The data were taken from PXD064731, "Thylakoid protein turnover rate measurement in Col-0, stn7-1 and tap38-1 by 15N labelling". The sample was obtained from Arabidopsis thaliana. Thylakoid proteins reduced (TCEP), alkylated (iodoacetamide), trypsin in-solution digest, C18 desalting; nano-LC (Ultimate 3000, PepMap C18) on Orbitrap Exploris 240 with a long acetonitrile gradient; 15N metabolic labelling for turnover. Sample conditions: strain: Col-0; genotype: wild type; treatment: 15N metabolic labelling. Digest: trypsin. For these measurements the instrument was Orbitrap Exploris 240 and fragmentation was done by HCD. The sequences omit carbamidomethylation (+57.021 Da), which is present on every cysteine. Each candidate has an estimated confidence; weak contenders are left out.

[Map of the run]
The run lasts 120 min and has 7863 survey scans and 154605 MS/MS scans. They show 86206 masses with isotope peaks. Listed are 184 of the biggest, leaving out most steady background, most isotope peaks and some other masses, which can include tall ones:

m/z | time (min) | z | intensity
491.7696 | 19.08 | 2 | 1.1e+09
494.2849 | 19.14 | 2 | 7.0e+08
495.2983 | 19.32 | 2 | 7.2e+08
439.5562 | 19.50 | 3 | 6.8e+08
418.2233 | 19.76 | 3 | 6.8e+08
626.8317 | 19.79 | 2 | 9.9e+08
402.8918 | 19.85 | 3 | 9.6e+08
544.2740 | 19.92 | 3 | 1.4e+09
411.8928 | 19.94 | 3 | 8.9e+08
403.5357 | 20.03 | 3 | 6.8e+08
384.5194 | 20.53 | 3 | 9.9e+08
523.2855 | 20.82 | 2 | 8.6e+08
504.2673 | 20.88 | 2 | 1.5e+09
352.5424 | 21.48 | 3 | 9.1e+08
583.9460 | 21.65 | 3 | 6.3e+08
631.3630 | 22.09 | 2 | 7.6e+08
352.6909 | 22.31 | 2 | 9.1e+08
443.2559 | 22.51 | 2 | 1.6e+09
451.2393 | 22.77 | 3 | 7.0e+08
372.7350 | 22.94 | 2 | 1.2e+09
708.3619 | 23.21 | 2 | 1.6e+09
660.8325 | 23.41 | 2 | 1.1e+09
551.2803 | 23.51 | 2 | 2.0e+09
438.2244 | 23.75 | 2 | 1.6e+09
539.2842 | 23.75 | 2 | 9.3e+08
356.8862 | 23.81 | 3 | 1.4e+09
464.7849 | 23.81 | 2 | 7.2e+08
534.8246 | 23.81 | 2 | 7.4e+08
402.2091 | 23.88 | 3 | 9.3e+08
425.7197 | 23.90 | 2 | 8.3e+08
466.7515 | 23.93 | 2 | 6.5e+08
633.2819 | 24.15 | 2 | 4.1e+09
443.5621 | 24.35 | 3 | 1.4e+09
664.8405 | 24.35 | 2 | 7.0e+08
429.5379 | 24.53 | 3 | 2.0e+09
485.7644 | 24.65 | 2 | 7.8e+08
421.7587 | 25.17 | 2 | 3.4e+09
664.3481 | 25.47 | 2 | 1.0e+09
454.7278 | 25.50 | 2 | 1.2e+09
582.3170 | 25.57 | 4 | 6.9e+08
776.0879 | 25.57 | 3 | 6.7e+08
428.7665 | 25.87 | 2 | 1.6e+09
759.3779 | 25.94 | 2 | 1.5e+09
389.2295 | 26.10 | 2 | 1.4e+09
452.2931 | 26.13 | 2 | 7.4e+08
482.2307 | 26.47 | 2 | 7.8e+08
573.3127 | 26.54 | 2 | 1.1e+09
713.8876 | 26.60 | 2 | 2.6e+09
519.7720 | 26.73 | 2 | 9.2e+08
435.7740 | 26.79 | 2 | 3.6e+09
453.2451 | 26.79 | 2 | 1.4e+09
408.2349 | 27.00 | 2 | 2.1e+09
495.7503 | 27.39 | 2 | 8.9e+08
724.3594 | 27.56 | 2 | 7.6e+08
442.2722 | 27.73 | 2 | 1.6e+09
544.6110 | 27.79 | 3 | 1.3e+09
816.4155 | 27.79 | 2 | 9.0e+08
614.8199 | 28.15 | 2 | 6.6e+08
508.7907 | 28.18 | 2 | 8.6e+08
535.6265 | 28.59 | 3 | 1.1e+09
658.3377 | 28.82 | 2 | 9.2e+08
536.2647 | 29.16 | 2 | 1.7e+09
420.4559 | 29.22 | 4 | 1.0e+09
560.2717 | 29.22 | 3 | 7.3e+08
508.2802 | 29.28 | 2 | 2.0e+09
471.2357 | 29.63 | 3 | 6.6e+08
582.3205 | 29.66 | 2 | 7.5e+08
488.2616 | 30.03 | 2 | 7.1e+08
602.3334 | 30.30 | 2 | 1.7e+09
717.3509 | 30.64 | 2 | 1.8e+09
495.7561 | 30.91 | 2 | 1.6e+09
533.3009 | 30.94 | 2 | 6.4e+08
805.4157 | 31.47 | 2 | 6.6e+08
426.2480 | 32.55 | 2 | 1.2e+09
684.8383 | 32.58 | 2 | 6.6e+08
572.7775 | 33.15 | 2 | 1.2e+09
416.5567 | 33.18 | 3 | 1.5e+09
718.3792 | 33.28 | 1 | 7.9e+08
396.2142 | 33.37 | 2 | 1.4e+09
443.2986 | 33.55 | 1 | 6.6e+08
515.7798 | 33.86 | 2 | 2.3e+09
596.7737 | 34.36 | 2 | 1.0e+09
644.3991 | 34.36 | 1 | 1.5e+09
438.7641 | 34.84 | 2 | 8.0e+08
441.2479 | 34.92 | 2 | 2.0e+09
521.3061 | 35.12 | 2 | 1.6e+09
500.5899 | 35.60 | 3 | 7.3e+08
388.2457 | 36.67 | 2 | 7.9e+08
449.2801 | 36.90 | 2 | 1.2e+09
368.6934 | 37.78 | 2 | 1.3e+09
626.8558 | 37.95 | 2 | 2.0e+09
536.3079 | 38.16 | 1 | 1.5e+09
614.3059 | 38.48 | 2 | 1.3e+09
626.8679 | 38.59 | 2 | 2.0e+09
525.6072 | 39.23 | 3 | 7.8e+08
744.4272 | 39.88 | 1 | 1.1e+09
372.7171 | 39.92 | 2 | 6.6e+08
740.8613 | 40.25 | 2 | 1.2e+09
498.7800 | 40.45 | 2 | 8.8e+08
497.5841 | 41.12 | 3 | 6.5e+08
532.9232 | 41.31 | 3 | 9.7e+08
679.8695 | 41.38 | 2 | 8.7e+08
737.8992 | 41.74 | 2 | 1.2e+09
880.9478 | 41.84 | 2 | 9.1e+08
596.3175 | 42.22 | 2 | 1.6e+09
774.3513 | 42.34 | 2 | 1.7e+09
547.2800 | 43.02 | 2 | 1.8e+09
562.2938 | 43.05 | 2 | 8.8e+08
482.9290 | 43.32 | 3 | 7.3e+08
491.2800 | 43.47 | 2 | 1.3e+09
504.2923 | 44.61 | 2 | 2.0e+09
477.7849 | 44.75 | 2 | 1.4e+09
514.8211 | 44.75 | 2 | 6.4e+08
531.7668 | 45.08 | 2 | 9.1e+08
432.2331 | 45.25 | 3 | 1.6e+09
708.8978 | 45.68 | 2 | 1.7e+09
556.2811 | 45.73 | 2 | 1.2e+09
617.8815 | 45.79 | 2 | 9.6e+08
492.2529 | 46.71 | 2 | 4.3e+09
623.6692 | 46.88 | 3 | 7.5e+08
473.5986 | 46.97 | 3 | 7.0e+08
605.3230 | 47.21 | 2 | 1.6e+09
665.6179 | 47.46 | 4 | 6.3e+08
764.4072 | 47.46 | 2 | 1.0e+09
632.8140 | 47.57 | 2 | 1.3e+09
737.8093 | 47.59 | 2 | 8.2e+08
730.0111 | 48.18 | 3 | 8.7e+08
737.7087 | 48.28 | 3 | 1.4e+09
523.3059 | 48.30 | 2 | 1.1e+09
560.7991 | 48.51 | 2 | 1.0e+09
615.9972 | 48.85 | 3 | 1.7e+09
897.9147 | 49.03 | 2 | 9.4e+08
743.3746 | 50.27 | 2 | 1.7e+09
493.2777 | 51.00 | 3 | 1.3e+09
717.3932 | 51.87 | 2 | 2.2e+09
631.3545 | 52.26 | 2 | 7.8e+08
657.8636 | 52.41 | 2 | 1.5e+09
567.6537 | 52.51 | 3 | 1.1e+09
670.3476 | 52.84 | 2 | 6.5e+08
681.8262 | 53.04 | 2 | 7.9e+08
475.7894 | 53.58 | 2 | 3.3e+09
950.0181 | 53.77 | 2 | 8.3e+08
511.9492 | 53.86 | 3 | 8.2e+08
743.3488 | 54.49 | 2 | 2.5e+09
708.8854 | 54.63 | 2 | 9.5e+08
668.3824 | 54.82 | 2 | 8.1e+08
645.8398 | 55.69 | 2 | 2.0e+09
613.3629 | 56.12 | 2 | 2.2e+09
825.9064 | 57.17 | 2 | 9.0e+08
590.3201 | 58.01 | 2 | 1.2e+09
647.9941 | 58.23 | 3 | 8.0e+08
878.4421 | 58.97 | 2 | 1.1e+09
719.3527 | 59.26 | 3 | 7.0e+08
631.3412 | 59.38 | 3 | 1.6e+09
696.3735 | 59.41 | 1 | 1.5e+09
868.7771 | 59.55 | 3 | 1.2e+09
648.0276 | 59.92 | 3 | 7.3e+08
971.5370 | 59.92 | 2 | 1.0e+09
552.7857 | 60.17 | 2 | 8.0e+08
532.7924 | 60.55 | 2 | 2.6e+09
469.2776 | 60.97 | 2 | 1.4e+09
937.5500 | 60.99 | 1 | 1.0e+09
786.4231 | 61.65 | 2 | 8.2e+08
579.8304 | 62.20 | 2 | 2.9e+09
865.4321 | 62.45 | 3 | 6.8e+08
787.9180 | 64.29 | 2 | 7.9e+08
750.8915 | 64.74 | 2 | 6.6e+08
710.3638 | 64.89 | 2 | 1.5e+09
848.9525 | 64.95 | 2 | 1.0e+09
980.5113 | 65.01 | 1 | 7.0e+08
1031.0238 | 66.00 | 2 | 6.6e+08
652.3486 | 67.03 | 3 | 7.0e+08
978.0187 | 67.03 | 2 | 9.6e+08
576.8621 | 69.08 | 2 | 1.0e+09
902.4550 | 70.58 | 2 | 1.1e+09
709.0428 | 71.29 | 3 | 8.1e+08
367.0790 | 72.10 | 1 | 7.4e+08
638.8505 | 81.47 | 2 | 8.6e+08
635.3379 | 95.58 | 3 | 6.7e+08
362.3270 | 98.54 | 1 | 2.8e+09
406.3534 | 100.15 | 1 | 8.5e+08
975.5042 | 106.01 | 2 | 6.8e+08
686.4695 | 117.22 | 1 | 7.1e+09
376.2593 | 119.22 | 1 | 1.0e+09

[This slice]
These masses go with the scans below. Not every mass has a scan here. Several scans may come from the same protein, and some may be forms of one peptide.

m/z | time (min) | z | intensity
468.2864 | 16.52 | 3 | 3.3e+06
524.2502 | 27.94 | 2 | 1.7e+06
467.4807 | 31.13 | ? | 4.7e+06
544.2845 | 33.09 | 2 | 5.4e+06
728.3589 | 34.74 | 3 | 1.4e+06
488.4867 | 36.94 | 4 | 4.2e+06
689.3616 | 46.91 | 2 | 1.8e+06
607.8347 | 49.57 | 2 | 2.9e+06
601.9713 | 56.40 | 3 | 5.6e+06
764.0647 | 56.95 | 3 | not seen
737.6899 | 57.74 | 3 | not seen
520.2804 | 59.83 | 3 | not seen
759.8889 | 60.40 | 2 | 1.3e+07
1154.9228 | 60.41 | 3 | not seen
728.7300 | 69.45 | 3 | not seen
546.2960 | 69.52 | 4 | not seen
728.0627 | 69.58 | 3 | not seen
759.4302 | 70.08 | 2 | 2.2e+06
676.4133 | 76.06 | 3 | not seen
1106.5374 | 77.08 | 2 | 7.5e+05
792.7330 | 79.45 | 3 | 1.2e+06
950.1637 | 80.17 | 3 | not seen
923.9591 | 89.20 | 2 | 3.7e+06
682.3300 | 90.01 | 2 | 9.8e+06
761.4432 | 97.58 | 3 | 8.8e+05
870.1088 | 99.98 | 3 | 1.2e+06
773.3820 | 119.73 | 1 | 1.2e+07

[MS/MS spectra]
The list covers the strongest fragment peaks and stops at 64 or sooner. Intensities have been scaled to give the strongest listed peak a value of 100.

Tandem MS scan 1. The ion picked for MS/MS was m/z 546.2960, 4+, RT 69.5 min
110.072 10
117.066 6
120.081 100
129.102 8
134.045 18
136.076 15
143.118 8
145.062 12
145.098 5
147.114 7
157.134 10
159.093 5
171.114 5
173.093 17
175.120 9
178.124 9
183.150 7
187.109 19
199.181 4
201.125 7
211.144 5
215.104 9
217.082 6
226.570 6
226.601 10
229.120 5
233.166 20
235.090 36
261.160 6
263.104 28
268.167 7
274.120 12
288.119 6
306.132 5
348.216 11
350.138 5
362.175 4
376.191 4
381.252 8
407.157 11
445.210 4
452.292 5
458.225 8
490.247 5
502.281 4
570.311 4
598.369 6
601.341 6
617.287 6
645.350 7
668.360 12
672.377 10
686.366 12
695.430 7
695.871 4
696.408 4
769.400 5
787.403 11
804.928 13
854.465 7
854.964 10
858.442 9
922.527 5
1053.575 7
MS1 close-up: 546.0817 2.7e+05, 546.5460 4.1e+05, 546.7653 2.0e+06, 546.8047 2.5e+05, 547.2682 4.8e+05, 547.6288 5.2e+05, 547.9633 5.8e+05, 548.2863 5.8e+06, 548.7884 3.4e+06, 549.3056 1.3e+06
Interpretation: LFDVVAFTHVMHLAAQAGVR (0.99)
Interpreted peaks:
mz,ion
175.120,y1
601.341,y6
672.377,y7
922.527,y9
1053.575,y10
695.871,y13++
769.400,y14++
804.928,y15++
854.465,y16++
261.160,b2
376.191,b3
645.350,b6
233.166,a2
110.072,imm. H
120.081,imm. F
854.964,y16++ 13C

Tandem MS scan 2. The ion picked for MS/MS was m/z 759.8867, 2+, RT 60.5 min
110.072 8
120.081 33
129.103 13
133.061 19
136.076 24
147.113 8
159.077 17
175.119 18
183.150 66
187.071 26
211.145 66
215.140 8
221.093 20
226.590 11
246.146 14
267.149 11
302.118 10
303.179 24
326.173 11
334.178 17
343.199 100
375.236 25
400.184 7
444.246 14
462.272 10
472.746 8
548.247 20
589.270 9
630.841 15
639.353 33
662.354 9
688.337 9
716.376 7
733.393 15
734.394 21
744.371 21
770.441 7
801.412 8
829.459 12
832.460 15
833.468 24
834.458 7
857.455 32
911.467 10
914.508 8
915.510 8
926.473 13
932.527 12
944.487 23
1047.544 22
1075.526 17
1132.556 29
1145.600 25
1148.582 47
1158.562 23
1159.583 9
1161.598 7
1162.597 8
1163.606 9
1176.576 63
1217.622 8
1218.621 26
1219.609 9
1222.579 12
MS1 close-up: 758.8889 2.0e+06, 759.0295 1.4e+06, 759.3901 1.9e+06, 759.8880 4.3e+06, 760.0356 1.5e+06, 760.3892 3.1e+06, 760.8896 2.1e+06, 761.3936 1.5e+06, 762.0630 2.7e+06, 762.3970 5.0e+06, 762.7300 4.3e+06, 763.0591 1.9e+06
Interpretation: RDFEPVLSMTPLN (0.99)
Interpreted peaks:
mz,ion
133.061,y1
246.146,y2
343.199,y3
444.246,y4
548.247,b4
744.371,b6
857.455,b7
944.487,b8
472.746,b8++
1075.526,b9
1176.576,b10
326.173,y3-NH3
926.473,b8-H2O
1158.562,b10-H2O
716.376,a6
829.459,a7
1148.582,a10
120.081,imm. F

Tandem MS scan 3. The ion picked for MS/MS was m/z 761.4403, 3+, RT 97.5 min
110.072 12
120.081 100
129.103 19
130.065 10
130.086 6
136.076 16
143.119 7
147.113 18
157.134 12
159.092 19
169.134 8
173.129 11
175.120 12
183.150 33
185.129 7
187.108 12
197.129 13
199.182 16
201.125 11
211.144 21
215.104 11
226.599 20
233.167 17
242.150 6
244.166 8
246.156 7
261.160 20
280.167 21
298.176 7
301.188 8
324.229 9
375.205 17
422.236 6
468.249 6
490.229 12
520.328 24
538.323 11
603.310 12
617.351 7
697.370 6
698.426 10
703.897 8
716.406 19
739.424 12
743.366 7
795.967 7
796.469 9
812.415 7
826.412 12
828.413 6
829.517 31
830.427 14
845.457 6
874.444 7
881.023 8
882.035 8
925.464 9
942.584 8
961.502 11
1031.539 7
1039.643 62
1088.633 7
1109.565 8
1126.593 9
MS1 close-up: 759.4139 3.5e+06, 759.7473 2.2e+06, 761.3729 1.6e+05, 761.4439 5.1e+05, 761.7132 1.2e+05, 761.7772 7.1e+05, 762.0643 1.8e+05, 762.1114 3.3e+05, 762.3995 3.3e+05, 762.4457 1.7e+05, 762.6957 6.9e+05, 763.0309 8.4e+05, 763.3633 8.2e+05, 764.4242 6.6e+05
Interpretation: IFNLGNTSPVTVPILVDILEK (0.90)
Interpreted peaks:
mz,ion
147.113,y1
617.351,y5
716.406,y6
829.517,y7
942.584,y8
1039.643,y9
520.328,y9++
261.160,b2
375.205,b3
129.103,y1-H2O
130.086,y1-NH3
743.366,b7-NH3
1126.593,b11-H2O
233.167,a2
280.167,int. PVT-H2O
298.176,int. PVT
324.229,int. PIL
538.323,int. PILVD
120.081,imm. F

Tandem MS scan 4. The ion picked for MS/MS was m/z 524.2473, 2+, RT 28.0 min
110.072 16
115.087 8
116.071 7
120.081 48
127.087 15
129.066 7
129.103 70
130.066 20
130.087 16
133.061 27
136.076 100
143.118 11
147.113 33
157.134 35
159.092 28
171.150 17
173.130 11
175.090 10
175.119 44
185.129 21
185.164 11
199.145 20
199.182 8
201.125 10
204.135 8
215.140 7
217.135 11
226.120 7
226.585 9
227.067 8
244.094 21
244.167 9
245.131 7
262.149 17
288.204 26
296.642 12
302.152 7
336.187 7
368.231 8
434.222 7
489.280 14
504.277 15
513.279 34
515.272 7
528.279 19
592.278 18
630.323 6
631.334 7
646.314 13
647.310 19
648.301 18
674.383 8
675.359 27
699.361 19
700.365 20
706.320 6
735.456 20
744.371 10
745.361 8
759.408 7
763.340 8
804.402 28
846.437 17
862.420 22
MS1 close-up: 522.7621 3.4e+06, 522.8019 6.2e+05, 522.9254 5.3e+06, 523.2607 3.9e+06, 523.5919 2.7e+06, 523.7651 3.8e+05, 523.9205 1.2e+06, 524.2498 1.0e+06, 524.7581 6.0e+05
Interpretation: DQEWNISR (0.99)
Interpreted peaks:
mz,ion
175.119,y1
262.149,y2
489.280,y4
675.359,y5
804.402,y6
244.094,b2
227.067,b2-NH3
159.092,imm. W

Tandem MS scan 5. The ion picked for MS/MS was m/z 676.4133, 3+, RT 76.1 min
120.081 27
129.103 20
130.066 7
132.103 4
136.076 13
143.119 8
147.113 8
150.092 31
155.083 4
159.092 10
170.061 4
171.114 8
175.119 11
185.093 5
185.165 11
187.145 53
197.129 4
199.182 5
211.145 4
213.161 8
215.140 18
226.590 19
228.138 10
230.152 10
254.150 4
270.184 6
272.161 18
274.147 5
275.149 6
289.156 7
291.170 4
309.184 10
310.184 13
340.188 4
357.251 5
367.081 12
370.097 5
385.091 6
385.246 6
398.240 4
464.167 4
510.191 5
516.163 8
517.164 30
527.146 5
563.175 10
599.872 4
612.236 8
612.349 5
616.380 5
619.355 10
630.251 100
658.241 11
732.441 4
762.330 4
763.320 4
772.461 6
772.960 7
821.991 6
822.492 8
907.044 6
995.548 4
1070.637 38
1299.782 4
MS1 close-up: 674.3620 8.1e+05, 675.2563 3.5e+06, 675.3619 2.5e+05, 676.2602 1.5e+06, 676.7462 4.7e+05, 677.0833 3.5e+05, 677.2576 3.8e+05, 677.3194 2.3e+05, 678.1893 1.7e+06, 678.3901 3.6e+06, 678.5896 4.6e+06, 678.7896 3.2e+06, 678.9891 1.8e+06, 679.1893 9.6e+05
Interpretation: TLGLVMLTKPQIIPSIFR (0.99)
Interpreted peaks:
mz,ion
175.119,y1
619.355,y5
310.184,y5++
732.441,y6
1070.637,y9
599.872,y10++
1299.782,y11
772.461,y13++
821.991,y14++
907.044,y16++
215.140,b2
272.161,b3
385.246,b4
197.129,b2-H2O
254.150,b3-H2O
187.145,a2
357.251,a4
270.184,int. GLV
120.081,imm. F
772.960,y13++ 13C
822.492,y14++ 13C

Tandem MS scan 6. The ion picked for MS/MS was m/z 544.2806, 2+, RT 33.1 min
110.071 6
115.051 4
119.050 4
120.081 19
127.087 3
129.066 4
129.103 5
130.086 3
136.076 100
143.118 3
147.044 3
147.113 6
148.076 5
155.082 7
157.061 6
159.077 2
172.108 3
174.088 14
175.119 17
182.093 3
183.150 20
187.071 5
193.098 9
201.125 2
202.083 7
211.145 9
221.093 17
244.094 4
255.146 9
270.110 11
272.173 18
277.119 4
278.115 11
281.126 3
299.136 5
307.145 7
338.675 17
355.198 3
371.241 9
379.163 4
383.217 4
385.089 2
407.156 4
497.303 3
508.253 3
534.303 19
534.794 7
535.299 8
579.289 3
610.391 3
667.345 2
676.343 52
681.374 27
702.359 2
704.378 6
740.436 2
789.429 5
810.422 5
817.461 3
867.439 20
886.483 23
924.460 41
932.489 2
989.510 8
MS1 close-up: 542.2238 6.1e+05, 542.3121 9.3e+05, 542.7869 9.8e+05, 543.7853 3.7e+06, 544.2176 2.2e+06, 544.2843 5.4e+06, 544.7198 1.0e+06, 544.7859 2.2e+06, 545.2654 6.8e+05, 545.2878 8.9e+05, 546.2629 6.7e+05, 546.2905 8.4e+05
Interpretation: NSPLPAAFDR (0.99)
Interpreted peaks:
mz,ion
175.119,y1
508.253,y4
579.289,y5
676.343,y6
338.675,y6++
789.429,y7
886.483,y8
202.083,b2
299.136,b3
281.126,b3-H2O
174.088,a2
120.081,imm. F
Further peaks fit a co-eluting peptide: YGGEFYVPR, 2+, precursor 544.26. Ions: b2 221.093, y2 272.173, b3 278.115, y3 371.241, b4 407.156, y4 534.303, y5 681.374, y6 810.422, y7 867.439, y8 924.460

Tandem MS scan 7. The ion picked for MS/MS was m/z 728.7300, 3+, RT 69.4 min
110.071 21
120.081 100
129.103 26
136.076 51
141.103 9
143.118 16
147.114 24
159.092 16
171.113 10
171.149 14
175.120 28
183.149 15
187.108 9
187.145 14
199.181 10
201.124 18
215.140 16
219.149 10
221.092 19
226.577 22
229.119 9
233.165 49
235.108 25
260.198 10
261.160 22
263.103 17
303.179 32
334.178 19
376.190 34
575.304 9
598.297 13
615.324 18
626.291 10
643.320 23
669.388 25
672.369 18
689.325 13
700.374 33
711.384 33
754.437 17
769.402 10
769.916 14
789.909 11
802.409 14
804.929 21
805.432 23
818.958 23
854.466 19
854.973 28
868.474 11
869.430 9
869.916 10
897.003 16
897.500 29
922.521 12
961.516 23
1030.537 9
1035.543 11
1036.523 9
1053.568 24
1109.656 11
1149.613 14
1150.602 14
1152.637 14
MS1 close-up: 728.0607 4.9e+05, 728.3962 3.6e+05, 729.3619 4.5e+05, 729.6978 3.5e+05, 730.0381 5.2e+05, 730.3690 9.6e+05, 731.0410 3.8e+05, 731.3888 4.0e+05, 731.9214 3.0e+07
Interpretation: LFDVVAFTHVMHLAAQAGVR with an M+2 precursor (0.99)
Interpreted peaks:
mz,ion
175.120,y1
672.369,y7
922.521,y9
1053.568,y10
1152.637,y11
769.402,y14++
804.929,y15++
854.466,y16++
961.516,y18++
261.160,b2
376.190,b3
1030.537,b9
1036.523,y10-NH3
233.165,a2
110.071,imm. H
120.081,imm. F
805.432,y15++ 13C
854.973,y16++ 13C

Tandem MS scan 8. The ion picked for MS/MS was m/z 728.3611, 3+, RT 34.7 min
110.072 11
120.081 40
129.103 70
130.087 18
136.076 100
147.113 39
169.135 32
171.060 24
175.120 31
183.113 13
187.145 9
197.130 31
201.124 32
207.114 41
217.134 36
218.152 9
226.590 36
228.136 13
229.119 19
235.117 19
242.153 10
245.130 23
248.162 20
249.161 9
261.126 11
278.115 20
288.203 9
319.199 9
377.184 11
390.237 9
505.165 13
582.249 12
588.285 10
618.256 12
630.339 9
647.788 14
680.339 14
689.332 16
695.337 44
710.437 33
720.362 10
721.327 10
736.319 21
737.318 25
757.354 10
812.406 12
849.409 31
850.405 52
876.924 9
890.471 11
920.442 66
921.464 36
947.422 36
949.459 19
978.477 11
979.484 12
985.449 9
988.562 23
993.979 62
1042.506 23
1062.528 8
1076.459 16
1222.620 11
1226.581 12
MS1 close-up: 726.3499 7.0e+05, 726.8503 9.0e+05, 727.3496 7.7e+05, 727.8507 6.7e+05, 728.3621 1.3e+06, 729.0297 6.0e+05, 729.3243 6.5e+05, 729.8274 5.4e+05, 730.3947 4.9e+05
Interpretation: VPFSESDRTDQPASLYAATK (0.90)
Interpreted peaks:
mz,ion
147.113,y1
248.162,y2
319.199,y3
390.237,y4
812.406,y15++
876.924,y16++
920.442,y17++
993.979,y18++
1042.506,y19++
695.337,y19+++
197.130,b2
129.103,y1-H2O
130.087,y1-NH3
169.135,a2
120.081,imm. F
136.076,imm. Y

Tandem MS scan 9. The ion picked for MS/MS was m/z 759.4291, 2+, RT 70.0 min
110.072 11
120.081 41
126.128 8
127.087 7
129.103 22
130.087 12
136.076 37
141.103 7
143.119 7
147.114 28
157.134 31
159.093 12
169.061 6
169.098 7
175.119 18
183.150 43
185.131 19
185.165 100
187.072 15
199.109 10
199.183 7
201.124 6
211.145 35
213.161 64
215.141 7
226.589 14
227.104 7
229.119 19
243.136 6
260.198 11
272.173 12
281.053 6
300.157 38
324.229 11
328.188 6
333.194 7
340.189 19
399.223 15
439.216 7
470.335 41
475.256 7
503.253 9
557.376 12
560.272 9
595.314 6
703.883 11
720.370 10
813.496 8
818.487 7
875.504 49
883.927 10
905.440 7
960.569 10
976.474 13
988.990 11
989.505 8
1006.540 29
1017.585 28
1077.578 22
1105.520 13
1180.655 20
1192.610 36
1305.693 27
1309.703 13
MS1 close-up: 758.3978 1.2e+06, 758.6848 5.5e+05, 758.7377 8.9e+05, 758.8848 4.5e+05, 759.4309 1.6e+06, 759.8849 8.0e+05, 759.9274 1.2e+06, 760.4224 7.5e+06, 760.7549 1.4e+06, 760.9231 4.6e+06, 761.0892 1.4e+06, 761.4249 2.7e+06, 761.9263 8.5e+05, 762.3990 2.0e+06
Interpretation: LVIDAMGNFSPILK (0.99)
Interpreted peaks:
mz,ion
147.114,y1
260.198,y2
470.335,y4
818.487,y7
875.504,y8
1006.540,y9
1077.578,y10
1192.610,y11
1305.693,y12
213.161,b2
129.103,y1-H2O
130.087,y1-NH3
185.165,a2
183.150,int. PI-CO
187.072,int. DA
201.124,int. ID-CO
211.145,int. PI
229.119,int. ID
300.157,int. IDA
324.229,int. PIL
328.188,int. VID
399.223,int. VIDA
120.081,imm. F

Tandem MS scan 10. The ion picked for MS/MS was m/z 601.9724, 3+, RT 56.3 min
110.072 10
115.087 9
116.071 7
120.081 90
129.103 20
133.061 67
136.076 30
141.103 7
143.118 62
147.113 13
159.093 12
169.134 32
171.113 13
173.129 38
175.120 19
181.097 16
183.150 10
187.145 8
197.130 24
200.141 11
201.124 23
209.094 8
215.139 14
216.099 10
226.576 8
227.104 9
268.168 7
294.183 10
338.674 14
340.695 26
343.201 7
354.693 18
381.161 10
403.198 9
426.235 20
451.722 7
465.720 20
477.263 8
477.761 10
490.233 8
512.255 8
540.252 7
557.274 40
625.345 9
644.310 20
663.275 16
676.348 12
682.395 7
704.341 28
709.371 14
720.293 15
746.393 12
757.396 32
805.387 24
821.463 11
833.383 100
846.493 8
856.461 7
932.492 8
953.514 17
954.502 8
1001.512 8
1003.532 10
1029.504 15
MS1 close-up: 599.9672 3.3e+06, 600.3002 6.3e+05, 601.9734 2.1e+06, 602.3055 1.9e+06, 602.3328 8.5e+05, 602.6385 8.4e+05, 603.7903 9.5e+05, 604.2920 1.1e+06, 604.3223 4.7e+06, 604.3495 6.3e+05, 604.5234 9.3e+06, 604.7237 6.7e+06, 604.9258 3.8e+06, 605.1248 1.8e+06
Compared with scan 2, the neutral mass is about 285.14 Da heavier. The peaks in common include that scan's y1 and y3. Moved by the same mass: scan 2's b4 to 833.383 (b7 here), b6 to 1029.504 (b9 here).
Interpretation: GIDRDFEPVLSMTPLN (0.99)
Interpreted peaks:
mz,ion
133.061,y1
343.201,y3
171.113,b2
557.274,b5
704.341,b6
833.383,b7
465.720,b8++
1029.504,b9
426.235,y4-H2O
644.310,y6-H2O
757.396,y7-H2O
856.461,y8-H2O
953.514,y9-H2O
954.502,y9-NH3
143.118,a2
676.348,a6
805.387,a7
1001.512,a9
169.134,int. PV-CO
173.129,int. LS-CO
197.130,int. PV
201.124,int. LS
209.094,int. EP-H2O
227.104,int. EP
120.081,imm. F

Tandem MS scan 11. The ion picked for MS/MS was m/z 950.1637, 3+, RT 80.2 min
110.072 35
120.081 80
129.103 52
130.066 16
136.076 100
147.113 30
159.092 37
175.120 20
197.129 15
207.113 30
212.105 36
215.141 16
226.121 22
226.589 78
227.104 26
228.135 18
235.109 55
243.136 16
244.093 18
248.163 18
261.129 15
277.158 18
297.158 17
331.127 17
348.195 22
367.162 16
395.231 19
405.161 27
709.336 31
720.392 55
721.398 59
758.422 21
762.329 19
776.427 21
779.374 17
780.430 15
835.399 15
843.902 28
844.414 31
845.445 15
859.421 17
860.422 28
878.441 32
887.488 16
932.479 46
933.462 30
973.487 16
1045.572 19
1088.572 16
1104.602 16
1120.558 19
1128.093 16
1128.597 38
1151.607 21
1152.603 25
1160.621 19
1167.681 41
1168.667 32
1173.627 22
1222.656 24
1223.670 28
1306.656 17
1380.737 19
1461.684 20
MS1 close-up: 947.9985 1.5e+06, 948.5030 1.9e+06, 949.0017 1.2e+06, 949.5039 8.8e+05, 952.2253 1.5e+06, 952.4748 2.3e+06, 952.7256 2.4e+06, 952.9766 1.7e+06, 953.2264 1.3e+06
Interpretation: none found

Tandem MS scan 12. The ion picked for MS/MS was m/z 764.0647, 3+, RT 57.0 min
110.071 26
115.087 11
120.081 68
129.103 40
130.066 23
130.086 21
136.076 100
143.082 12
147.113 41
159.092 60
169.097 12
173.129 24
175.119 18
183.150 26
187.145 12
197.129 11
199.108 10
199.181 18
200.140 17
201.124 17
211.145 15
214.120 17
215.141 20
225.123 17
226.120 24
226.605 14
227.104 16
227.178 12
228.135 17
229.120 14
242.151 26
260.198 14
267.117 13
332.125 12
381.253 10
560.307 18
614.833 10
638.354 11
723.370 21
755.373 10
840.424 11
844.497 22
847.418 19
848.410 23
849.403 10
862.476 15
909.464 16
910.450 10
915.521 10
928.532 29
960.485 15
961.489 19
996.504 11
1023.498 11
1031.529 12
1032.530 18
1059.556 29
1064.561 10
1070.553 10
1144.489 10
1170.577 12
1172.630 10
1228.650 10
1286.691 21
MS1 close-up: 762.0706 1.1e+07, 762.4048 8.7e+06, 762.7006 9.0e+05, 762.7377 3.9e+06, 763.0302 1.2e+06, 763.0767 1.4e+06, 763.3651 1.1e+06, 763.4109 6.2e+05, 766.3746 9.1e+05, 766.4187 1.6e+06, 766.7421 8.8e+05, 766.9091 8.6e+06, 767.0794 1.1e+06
Interpretation: AANPQPAIVWASSSSVYGLNEK with an M+1 precursor (0.90)
Interpreted peaks:
mz,ion
147.113,y1
560.307,y5
723.370,y6
909.464,y8
996.504,y9
1170.577,y11
143.082,b2
862.476,b9
129.103,y1-H2O
130.086,y1-NH3
755.373,y14-NH3++
1031.529,b10-NH3
115.087,a2
381.253,int. PAIV
136.076,imm. Y
159.092,imm. W
1032.530,b10-NH3 13C

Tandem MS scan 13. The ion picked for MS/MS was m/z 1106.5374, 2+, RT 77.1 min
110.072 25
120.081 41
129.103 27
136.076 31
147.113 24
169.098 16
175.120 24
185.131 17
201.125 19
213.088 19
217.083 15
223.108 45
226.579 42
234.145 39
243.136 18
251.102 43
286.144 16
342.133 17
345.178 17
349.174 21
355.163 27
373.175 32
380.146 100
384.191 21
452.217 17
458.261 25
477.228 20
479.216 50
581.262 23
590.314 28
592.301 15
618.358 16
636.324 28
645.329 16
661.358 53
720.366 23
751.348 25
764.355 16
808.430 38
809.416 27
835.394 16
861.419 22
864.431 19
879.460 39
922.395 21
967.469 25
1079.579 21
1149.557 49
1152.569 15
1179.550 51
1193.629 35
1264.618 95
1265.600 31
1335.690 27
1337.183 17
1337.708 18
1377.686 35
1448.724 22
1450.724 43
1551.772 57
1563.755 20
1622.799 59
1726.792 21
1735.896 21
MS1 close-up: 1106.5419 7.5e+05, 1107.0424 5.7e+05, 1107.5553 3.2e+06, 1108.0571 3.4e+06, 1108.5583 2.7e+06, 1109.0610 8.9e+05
Interpretation: LSN(deam)GIYDAIDGDLLDSDSLSK (0.98)
Interpreted peaks:
mz,ion
147.113,y1
234.145,y2
636.324,y6
751.348,y7
864.431,y8
1149.557,y11
1264.618,y12
1377.686,y13
1448.724,y14
1563.755,y15
1726.792,y16
201.125,b2
373.175,b4
764.355,b7
835.394,b8
129.103,y1-H2O
355.163,b4-H2O
345.178,a4
286.144,int. N(deam)GI
136.076,imm. Y

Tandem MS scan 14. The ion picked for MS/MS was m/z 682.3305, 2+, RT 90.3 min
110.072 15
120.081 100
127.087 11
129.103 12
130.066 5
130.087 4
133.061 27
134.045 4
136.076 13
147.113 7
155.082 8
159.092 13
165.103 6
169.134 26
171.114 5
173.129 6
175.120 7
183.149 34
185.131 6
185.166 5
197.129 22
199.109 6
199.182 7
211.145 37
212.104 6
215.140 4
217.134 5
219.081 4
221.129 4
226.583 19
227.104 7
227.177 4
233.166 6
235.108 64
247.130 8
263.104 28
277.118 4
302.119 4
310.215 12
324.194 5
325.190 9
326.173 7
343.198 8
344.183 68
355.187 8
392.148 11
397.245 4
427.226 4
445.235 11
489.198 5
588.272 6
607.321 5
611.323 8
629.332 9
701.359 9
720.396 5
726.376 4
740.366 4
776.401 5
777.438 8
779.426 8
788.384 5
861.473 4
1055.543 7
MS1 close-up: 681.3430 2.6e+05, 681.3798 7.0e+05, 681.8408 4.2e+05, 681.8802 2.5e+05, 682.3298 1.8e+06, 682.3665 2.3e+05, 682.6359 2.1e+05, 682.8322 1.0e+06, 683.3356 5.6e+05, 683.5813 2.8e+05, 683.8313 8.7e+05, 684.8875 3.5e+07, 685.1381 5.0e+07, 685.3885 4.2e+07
Interpretation: DFEPVLSMTPLN(deam) (0.95)
Interpreted peaks:
mz,ion
134.045,y1
247.130,y2
344.183,y3
445.235,y4
776.401,y7
263.104,b2
392.148,b3
489.198,b4
588.272,b5
701.359,b6
788.384,b7
326.173,y3-H2O
427.226,y4-H2O
235.108,a2
169.134,int. PV-CO
171.114,int. TP-CO
183.149,int. PL-CO
197.129,int. PV
199.109,int. TP
211.145,int. PL
219.081,int. SM
227.104,int. EP
277.118,int. FE
310.215,int. PVL
397.245,int. PVLS
629.332,int. PVLSMT
120.081,imm. F

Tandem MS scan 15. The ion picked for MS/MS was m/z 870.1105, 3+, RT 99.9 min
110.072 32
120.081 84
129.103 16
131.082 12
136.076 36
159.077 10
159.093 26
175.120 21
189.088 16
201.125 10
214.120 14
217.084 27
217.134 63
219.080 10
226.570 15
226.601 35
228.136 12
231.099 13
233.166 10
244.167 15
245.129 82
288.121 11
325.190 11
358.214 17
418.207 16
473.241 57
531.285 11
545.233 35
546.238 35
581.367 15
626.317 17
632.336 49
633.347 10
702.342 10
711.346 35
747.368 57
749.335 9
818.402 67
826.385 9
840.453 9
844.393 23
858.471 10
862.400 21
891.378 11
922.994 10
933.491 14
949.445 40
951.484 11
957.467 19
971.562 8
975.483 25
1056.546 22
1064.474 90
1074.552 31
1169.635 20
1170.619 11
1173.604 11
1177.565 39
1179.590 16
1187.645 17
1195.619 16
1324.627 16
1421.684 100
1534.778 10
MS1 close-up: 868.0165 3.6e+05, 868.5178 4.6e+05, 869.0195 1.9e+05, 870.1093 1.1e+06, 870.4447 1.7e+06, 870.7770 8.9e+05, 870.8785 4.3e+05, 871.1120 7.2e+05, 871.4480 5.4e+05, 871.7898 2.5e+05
Interpretation: SEYGGPGTLLVIPFIDMADTLNER (0.99)
Interpreted peaks:
mz,ion
175.120,y1
418.207,y3
531.285,y4
632.336,y5
747.368,y6
818.402,y7
949.445,y8
1064.474,y9
1177.565,y10
1324.627,y11
1421.684,y12
711.346,y12++
1534.778,y13
217.084,b2
862.400,b9
975.483,b10
1074.552,b11
1187.645,b12
702.342,y12-H2O++
844.393,b9-H2O
957.467,b10-H2O
1056.546,b11-H2O
1169.635,b12-H2O
189.088,a2
131.082,int. GT-CO
159.077,int. GT
217.134,int. PF-CO
228.136,int. LN
245.129,int. PF
288.121,int. ADT
358.214,int. IPF
473.241,int. PFID
581.367,int. PGTLLV
120.081,imm. F
136.076,imm. Y

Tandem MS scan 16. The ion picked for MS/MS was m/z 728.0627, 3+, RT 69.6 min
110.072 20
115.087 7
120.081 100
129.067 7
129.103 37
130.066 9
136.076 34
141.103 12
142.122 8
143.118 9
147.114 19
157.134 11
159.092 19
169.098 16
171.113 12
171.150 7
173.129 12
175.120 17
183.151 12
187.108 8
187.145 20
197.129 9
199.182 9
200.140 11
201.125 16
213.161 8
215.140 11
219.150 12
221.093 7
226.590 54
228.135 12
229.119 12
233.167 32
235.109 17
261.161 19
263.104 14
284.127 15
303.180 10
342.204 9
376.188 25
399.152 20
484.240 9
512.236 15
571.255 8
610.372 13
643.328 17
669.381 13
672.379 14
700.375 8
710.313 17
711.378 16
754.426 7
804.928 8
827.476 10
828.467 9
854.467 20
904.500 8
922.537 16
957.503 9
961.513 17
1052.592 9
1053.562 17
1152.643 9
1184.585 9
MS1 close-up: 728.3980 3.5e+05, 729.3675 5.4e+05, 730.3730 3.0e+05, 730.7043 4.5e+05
Same neutral mass as scan 1, at another charge and at about the same time. Recurring here: that scan's b2, b3, y1, y7, y9, y10, y15++ and y16++.
Interpretation: LFDVVAFTHVMHLAAQAGVR (0.90)
Interpreted peaks:
mz,ion
175.120,y1
672.379,y7
922.537,y9
1053.562,y10
1152.643,y11
804.928,y15++
854.467,y16++
961.513,y18++
261.161,b2
376.188,b3
233.167,a2
228.135,int. AGV
110.072,imm. H
120.081,imm. F

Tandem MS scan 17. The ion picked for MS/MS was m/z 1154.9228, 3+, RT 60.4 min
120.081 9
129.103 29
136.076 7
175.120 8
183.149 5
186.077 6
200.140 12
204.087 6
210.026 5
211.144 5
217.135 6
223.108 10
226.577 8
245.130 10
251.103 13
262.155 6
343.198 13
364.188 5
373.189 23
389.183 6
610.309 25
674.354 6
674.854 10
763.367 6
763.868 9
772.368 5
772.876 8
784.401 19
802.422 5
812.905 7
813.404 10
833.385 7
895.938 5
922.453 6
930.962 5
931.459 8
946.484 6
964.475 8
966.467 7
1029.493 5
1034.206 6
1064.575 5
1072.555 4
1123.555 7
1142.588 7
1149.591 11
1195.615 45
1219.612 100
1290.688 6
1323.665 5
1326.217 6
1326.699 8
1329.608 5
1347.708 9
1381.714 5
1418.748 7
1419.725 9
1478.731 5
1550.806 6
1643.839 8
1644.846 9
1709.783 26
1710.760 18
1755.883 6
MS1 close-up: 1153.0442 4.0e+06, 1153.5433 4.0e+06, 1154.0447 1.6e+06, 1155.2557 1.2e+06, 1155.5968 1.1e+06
Interpretation: SYITGYQASKDDITVFAALAKPPTSQYVNASR (0.90)
Interpreted peaks:
mz,ion
175.120,y1
262.155,y2
1219.612,y11
610.309,y11++
1347.708,y12
674.354,y12++
1418.748,y13
251.103,b2
364.188,b3
1329.608,b12
772.368,b14++
930.962,b17++
966.467,b18++
1644.846,b31++
763.367,b14-H2O++
763.868,b14-NH3++
812.905,b15-H2O++
813.404,b15-NH3++
922.453,b17-NH3++
223.108,a2
200.140,int. AK
120.081,imm. F
136.076,imm. Y
772.876,b14++ 13C
931.459,b17++ 13C

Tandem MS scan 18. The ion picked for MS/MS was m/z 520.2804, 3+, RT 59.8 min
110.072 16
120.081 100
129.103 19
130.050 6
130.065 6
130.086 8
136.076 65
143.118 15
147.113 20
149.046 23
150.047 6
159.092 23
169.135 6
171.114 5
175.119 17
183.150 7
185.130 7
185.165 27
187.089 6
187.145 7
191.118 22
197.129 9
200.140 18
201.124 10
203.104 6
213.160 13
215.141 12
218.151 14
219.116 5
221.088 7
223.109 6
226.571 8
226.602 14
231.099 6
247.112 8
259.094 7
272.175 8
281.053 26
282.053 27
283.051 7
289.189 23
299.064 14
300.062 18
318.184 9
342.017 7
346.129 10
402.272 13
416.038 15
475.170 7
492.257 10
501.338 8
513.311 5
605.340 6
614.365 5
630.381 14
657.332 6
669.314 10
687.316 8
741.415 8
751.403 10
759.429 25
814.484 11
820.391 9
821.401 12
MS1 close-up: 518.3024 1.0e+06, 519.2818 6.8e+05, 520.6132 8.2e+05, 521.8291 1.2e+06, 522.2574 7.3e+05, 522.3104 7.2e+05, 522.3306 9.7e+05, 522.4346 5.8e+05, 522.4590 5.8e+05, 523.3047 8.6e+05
Interpretation: VLTEDEIEEVIAAK (0.99)
Interpreted peaks:
mz,ion
147.113,y1
218.151,y2
289.189,y3
402.272,y4
501.338,y5
630.381,y6
759.429,y7
213.160,b2
687.316,b6
129.103,y1-H2O
130.086,y1-NH3
200.140,y2-H2O
201.124,y2-NH3
741.415,y7-H2O
669.314,b6-H2O
185.165,a2
475.170,int. TEDE

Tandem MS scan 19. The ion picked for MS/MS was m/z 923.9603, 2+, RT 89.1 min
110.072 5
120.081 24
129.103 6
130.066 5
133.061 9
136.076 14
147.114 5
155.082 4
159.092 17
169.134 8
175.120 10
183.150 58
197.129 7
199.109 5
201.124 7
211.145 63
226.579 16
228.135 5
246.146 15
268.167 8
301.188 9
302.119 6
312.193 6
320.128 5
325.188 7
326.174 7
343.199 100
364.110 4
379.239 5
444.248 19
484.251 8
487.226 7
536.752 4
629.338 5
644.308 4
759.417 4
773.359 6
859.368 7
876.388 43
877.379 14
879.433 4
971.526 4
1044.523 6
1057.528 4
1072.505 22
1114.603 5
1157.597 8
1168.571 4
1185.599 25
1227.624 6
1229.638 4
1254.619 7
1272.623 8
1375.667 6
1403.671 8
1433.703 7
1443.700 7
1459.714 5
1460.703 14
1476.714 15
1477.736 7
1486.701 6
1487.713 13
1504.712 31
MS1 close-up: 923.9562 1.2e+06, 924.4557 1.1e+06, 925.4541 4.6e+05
Interpretation: (carb)-GIDRDFEPVLSMTPLN (0.40)
Interpreted peaks:
mz,ion
133.061,y1
246.146,y2
343.199,y3
444.248,y4
971.526,y9
876.388,b7
487.226,b8++
1072.505,b9
536.752,b9++
1185.599,b10
1272.623,b11
1403.671,b12
1504.712,b13
228.135,y2-H2O
325.188,y3-H2O
326.174,y3-NH3
644.308,y6-H2O
1229.638,y11-H2O
859.368,b7-NH3
1168.571,b10-NH3
1254.619,b11-H2O
1486.701,b13-H2O
1487.713,b13-NH3
1157.597,a10
1375.667,a12
1476.714,a13
169.134,int. PV-CO
183.150,int. PL-CO
197.129,int. PV
199.109,int. TP
201.124,int. LS
211.145,int. PL
302.119,int. SMT-H2O
312.193,int. TPL
320.128,int. SMT
629.338,int. PVLSMT
120.081,imm. F

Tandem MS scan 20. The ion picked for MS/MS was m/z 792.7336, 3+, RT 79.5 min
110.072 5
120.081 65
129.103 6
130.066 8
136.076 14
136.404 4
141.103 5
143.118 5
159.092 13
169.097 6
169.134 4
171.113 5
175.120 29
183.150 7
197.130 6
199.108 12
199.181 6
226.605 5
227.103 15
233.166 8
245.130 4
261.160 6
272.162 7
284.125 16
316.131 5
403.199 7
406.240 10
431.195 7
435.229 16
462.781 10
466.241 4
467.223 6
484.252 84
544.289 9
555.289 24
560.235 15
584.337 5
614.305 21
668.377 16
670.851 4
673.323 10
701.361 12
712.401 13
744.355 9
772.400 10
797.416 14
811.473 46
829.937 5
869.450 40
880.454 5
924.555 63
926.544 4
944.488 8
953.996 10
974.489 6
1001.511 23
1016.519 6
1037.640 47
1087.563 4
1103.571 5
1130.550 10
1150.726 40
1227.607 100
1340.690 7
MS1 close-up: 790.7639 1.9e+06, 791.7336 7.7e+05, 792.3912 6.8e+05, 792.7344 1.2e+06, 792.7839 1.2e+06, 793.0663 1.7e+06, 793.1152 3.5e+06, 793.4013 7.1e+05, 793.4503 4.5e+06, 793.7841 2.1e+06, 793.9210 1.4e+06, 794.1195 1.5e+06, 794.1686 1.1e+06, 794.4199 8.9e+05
Interpretation: VADSNVQLFWEAFPAGSGPLDR (0.90)
Interpreted peaks:
mz,ion
175.120,y1
701.361,y7
772.400,y8
869.450,y9
435.229,y9++
1016.519,y10
1087.563,y11
171.113,b2
974.489,b9
1130.550,y21-NH3++
143.118,a2
467.223,int. PAGSGP
120.081,imm. F
159.092,imm. W
Further peaks fit a co-eluting peptide: KGALNVGAVLILPEGFELAPPDR, 3+, precursor 792.78. Ions: y4 484.252, y5 555.289, y6 668.377, y7 797.416, y8 944.488, y9 1001.511, y11 1227.607, y12 1340.690

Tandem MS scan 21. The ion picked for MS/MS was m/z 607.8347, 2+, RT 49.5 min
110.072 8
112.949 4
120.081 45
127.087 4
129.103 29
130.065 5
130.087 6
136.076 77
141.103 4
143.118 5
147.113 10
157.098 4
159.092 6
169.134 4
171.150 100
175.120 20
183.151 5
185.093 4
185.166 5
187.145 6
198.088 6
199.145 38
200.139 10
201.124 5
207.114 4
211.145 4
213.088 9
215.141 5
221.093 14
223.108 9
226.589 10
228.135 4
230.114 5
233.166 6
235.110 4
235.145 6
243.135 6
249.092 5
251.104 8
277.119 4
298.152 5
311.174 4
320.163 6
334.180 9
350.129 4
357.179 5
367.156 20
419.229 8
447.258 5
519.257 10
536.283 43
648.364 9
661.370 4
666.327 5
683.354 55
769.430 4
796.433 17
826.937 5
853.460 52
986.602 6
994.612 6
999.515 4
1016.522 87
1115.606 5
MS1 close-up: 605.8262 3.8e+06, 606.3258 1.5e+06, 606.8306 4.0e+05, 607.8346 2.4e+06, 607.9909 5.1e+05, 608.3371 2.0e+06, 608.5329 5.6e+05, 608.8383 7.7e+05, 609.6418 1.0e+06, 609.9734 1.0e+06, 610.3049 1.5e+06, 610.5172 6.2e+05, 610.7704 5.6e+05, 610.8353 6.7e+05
Interpretation: VVYGIFPTYR (0.99)
Interpreted peaks:
mz,ion
175.120,y1
536.283,y4
683.354,y5
796.433,y6
853.460,y7
1016.522,y8
199.145,b2
419.229,b4
519.257,y4-NH3
666.327,y5-NH3
661.370,b6-H2O
171.150,a2
221.093,int. YG
320.163,int. VYG
334.180,int. YGI
120.081,imm. F
136.076,imm. Y

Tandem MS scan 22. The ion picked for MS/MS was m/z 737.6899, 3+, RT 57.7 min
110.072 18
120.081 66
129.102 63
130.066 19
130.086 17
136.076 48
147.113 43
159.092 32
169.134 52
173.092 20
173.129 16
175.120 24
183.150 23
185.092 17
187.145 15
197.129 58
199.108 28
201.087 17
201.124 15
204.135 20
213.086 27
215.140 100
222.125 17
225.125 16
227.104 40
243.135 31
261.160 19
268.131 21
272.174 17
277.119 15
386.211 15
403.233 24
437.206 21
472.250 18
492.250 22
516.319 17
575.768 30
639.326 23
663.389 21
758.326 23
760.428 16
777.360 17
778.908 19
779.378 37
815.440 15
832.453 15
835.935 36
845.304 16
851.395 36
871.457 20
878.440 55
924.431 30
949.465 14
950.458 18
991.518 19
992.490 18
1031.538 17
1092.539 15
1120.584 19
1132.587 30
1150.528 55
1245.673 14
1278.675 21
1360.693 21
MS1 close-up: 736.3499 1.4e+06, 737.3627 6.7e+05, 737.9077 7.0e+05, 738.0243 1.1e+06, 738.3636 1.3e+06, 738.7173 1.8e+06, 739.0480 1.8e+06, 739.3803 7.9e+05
Interpretation: AEYKFPDPIPEFAEAETEK (0.90)
Interpreted peaks:
mz,ion
147.113,y1
777.360,y7
924.431,y8
1150.528,y10
575.768,y10++
201.087,b2
492.250,b4
851.395,b7
129.102,y1-H2O
130.086,y1-NH3
130.066,y2-NH3++
173.092,a2
120.081,imm. F
136.076,imm. Y

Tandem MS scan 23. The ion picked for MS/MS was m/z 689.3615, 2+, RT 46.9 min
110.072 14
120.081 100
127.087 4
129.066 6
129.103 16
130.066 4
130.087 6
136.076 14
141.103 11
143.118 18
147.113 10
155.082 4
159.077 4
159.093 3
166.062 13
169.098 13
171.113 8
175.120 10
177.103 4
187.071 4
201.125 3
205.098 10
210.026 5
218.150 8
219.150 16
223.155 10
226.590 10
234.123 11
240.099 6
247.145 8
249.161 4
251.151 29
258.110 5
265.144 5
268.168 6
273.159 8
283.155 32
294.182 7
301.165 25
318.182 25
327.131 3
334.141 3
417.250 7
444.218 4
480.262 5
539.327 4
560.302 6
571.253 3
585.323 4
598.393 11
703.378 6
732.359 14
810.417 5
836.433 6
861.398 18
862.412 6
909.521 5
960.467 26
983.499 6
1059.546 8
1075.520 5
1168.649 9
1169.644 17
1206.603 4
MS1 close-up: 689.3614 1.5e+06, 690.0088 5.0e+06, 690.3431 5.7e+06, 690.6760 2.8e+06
Interpretation: GIFVVEGDLNDAK with an M+1 precursor (0.99)
Interpreted peaks:
mz,ion
147.113,y1
218.150,y2
560.302,y5
732.359,y7
861.398,y8
960.467,y9
1059.546,y10
1206.603,y11
171.113,b2
318.182,b3
417.250,b4
129.103,y1-H2O
130.087,y1-NH3
201.125,y2-NH3
143.118,a2
120.081,imm. F

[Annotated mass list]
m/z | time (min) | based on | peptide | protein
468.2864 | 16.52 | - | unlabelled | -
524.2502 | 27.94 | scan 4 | DQEWNISR | LCYB
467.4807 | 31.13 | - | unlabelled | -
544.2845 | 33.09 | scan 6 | NSPLPAAFDR | LCYB
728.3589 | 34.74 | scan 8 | VPFSESDRTDQPASLYAATK | GAE1
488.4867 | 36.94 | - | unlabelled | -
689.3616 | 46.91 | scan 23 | GIFVVEGDLNDAK with an M+1 precursor | GAE1
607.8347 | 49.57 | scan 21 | VVYGIFPTYR | LCYB
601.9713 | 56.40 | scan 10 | GIDRDFEPVLSMTPLN | psbC
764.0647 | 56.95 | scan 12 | AANPQPAIVWASSSSVYGLNEK with an M+1 precursor | GAE1
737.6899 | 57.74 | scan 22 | AEYKFPDPIPEFAEAETEK | PRIN2
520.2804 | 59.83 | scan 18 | VLTEDEIEEVIAAK | LCYB
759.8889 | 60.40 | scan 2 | RDFEPVLSMTPLN | psbC
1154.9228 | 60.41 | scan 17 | SYITGYQASKDDITVFAALAKPPTSQYVNASR | At1g30230
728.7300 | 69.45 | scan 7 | LFDVVAFTHVMHLAAQAGVR with an M+2 precursor | GAE1
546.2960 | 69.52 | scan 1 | LFDVVAFTHVMHLAAQAGVR | GAE1
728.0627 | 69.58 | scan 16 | LFDVVAFTHVMHLAAQAGVR | GAE1
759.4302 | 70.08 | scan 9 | LVIDAMGNFSPILK | LCYB
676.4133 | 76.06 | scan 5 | TLGLVMLTKPQIIPSIFR | LCYB
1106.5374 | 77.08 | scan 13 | LSN(deam)GIYDAIDGDLLDSDSLSK | LCYB
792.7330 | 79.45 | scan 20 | VADSNVQLFWEAFPAGSGPLDR | LCYB
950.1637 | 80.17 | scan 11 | unlabelled | -
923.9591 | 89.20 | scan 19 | (carb)-GIDRDFEPVLSMTPLN (only a guess) | psbC, if the peptide is right
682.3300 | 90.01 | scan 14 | DFEPVLSMTPLN(deam) | psbC
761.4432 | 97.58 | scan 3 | IFNLGNTSPVTVPILVDILEK | GAE1
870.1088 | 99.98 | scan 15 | SEYGGPGTLLVIPFIDMADTLNER | PRIN2
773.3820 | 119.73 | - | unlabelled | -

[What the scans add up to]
- Scans 1, 3, 7, 8, 12, 16 and 23: 5 peptides of UDP-glucuronate 4-epimerase 1 (GAE1, Q9M0B6). These scans cover residues 140-152, 157-176, 202-243 and 343-363 of its 429 residues.
- Scans 2, 10 and 14: 3 peptides of Photosystem II CP43 reaction center protein (psbC, P56778). These scans cover residues 458-473 of its 473 residues. Scan 19 may belong here too.
- Scans 4, 5, 6, 9, 13, 18, 20 and 21: 8 peptides of Lycopene beta/epsilon cyclase protein (LCYB, Q0WVA1). These scans cover residues 148-155, 166-179, 253-266, 306-327, 371-390, 419-439 and 505-522 of its 585 residues.
- Scans 15 and 22: 2 peptides of Protein PLASTID REDOX INSENSITIVE 2, chloroplastic (PRIN2, Q9XIK0). These scans cover residues 71-89 and 125-148 of its 179 residues.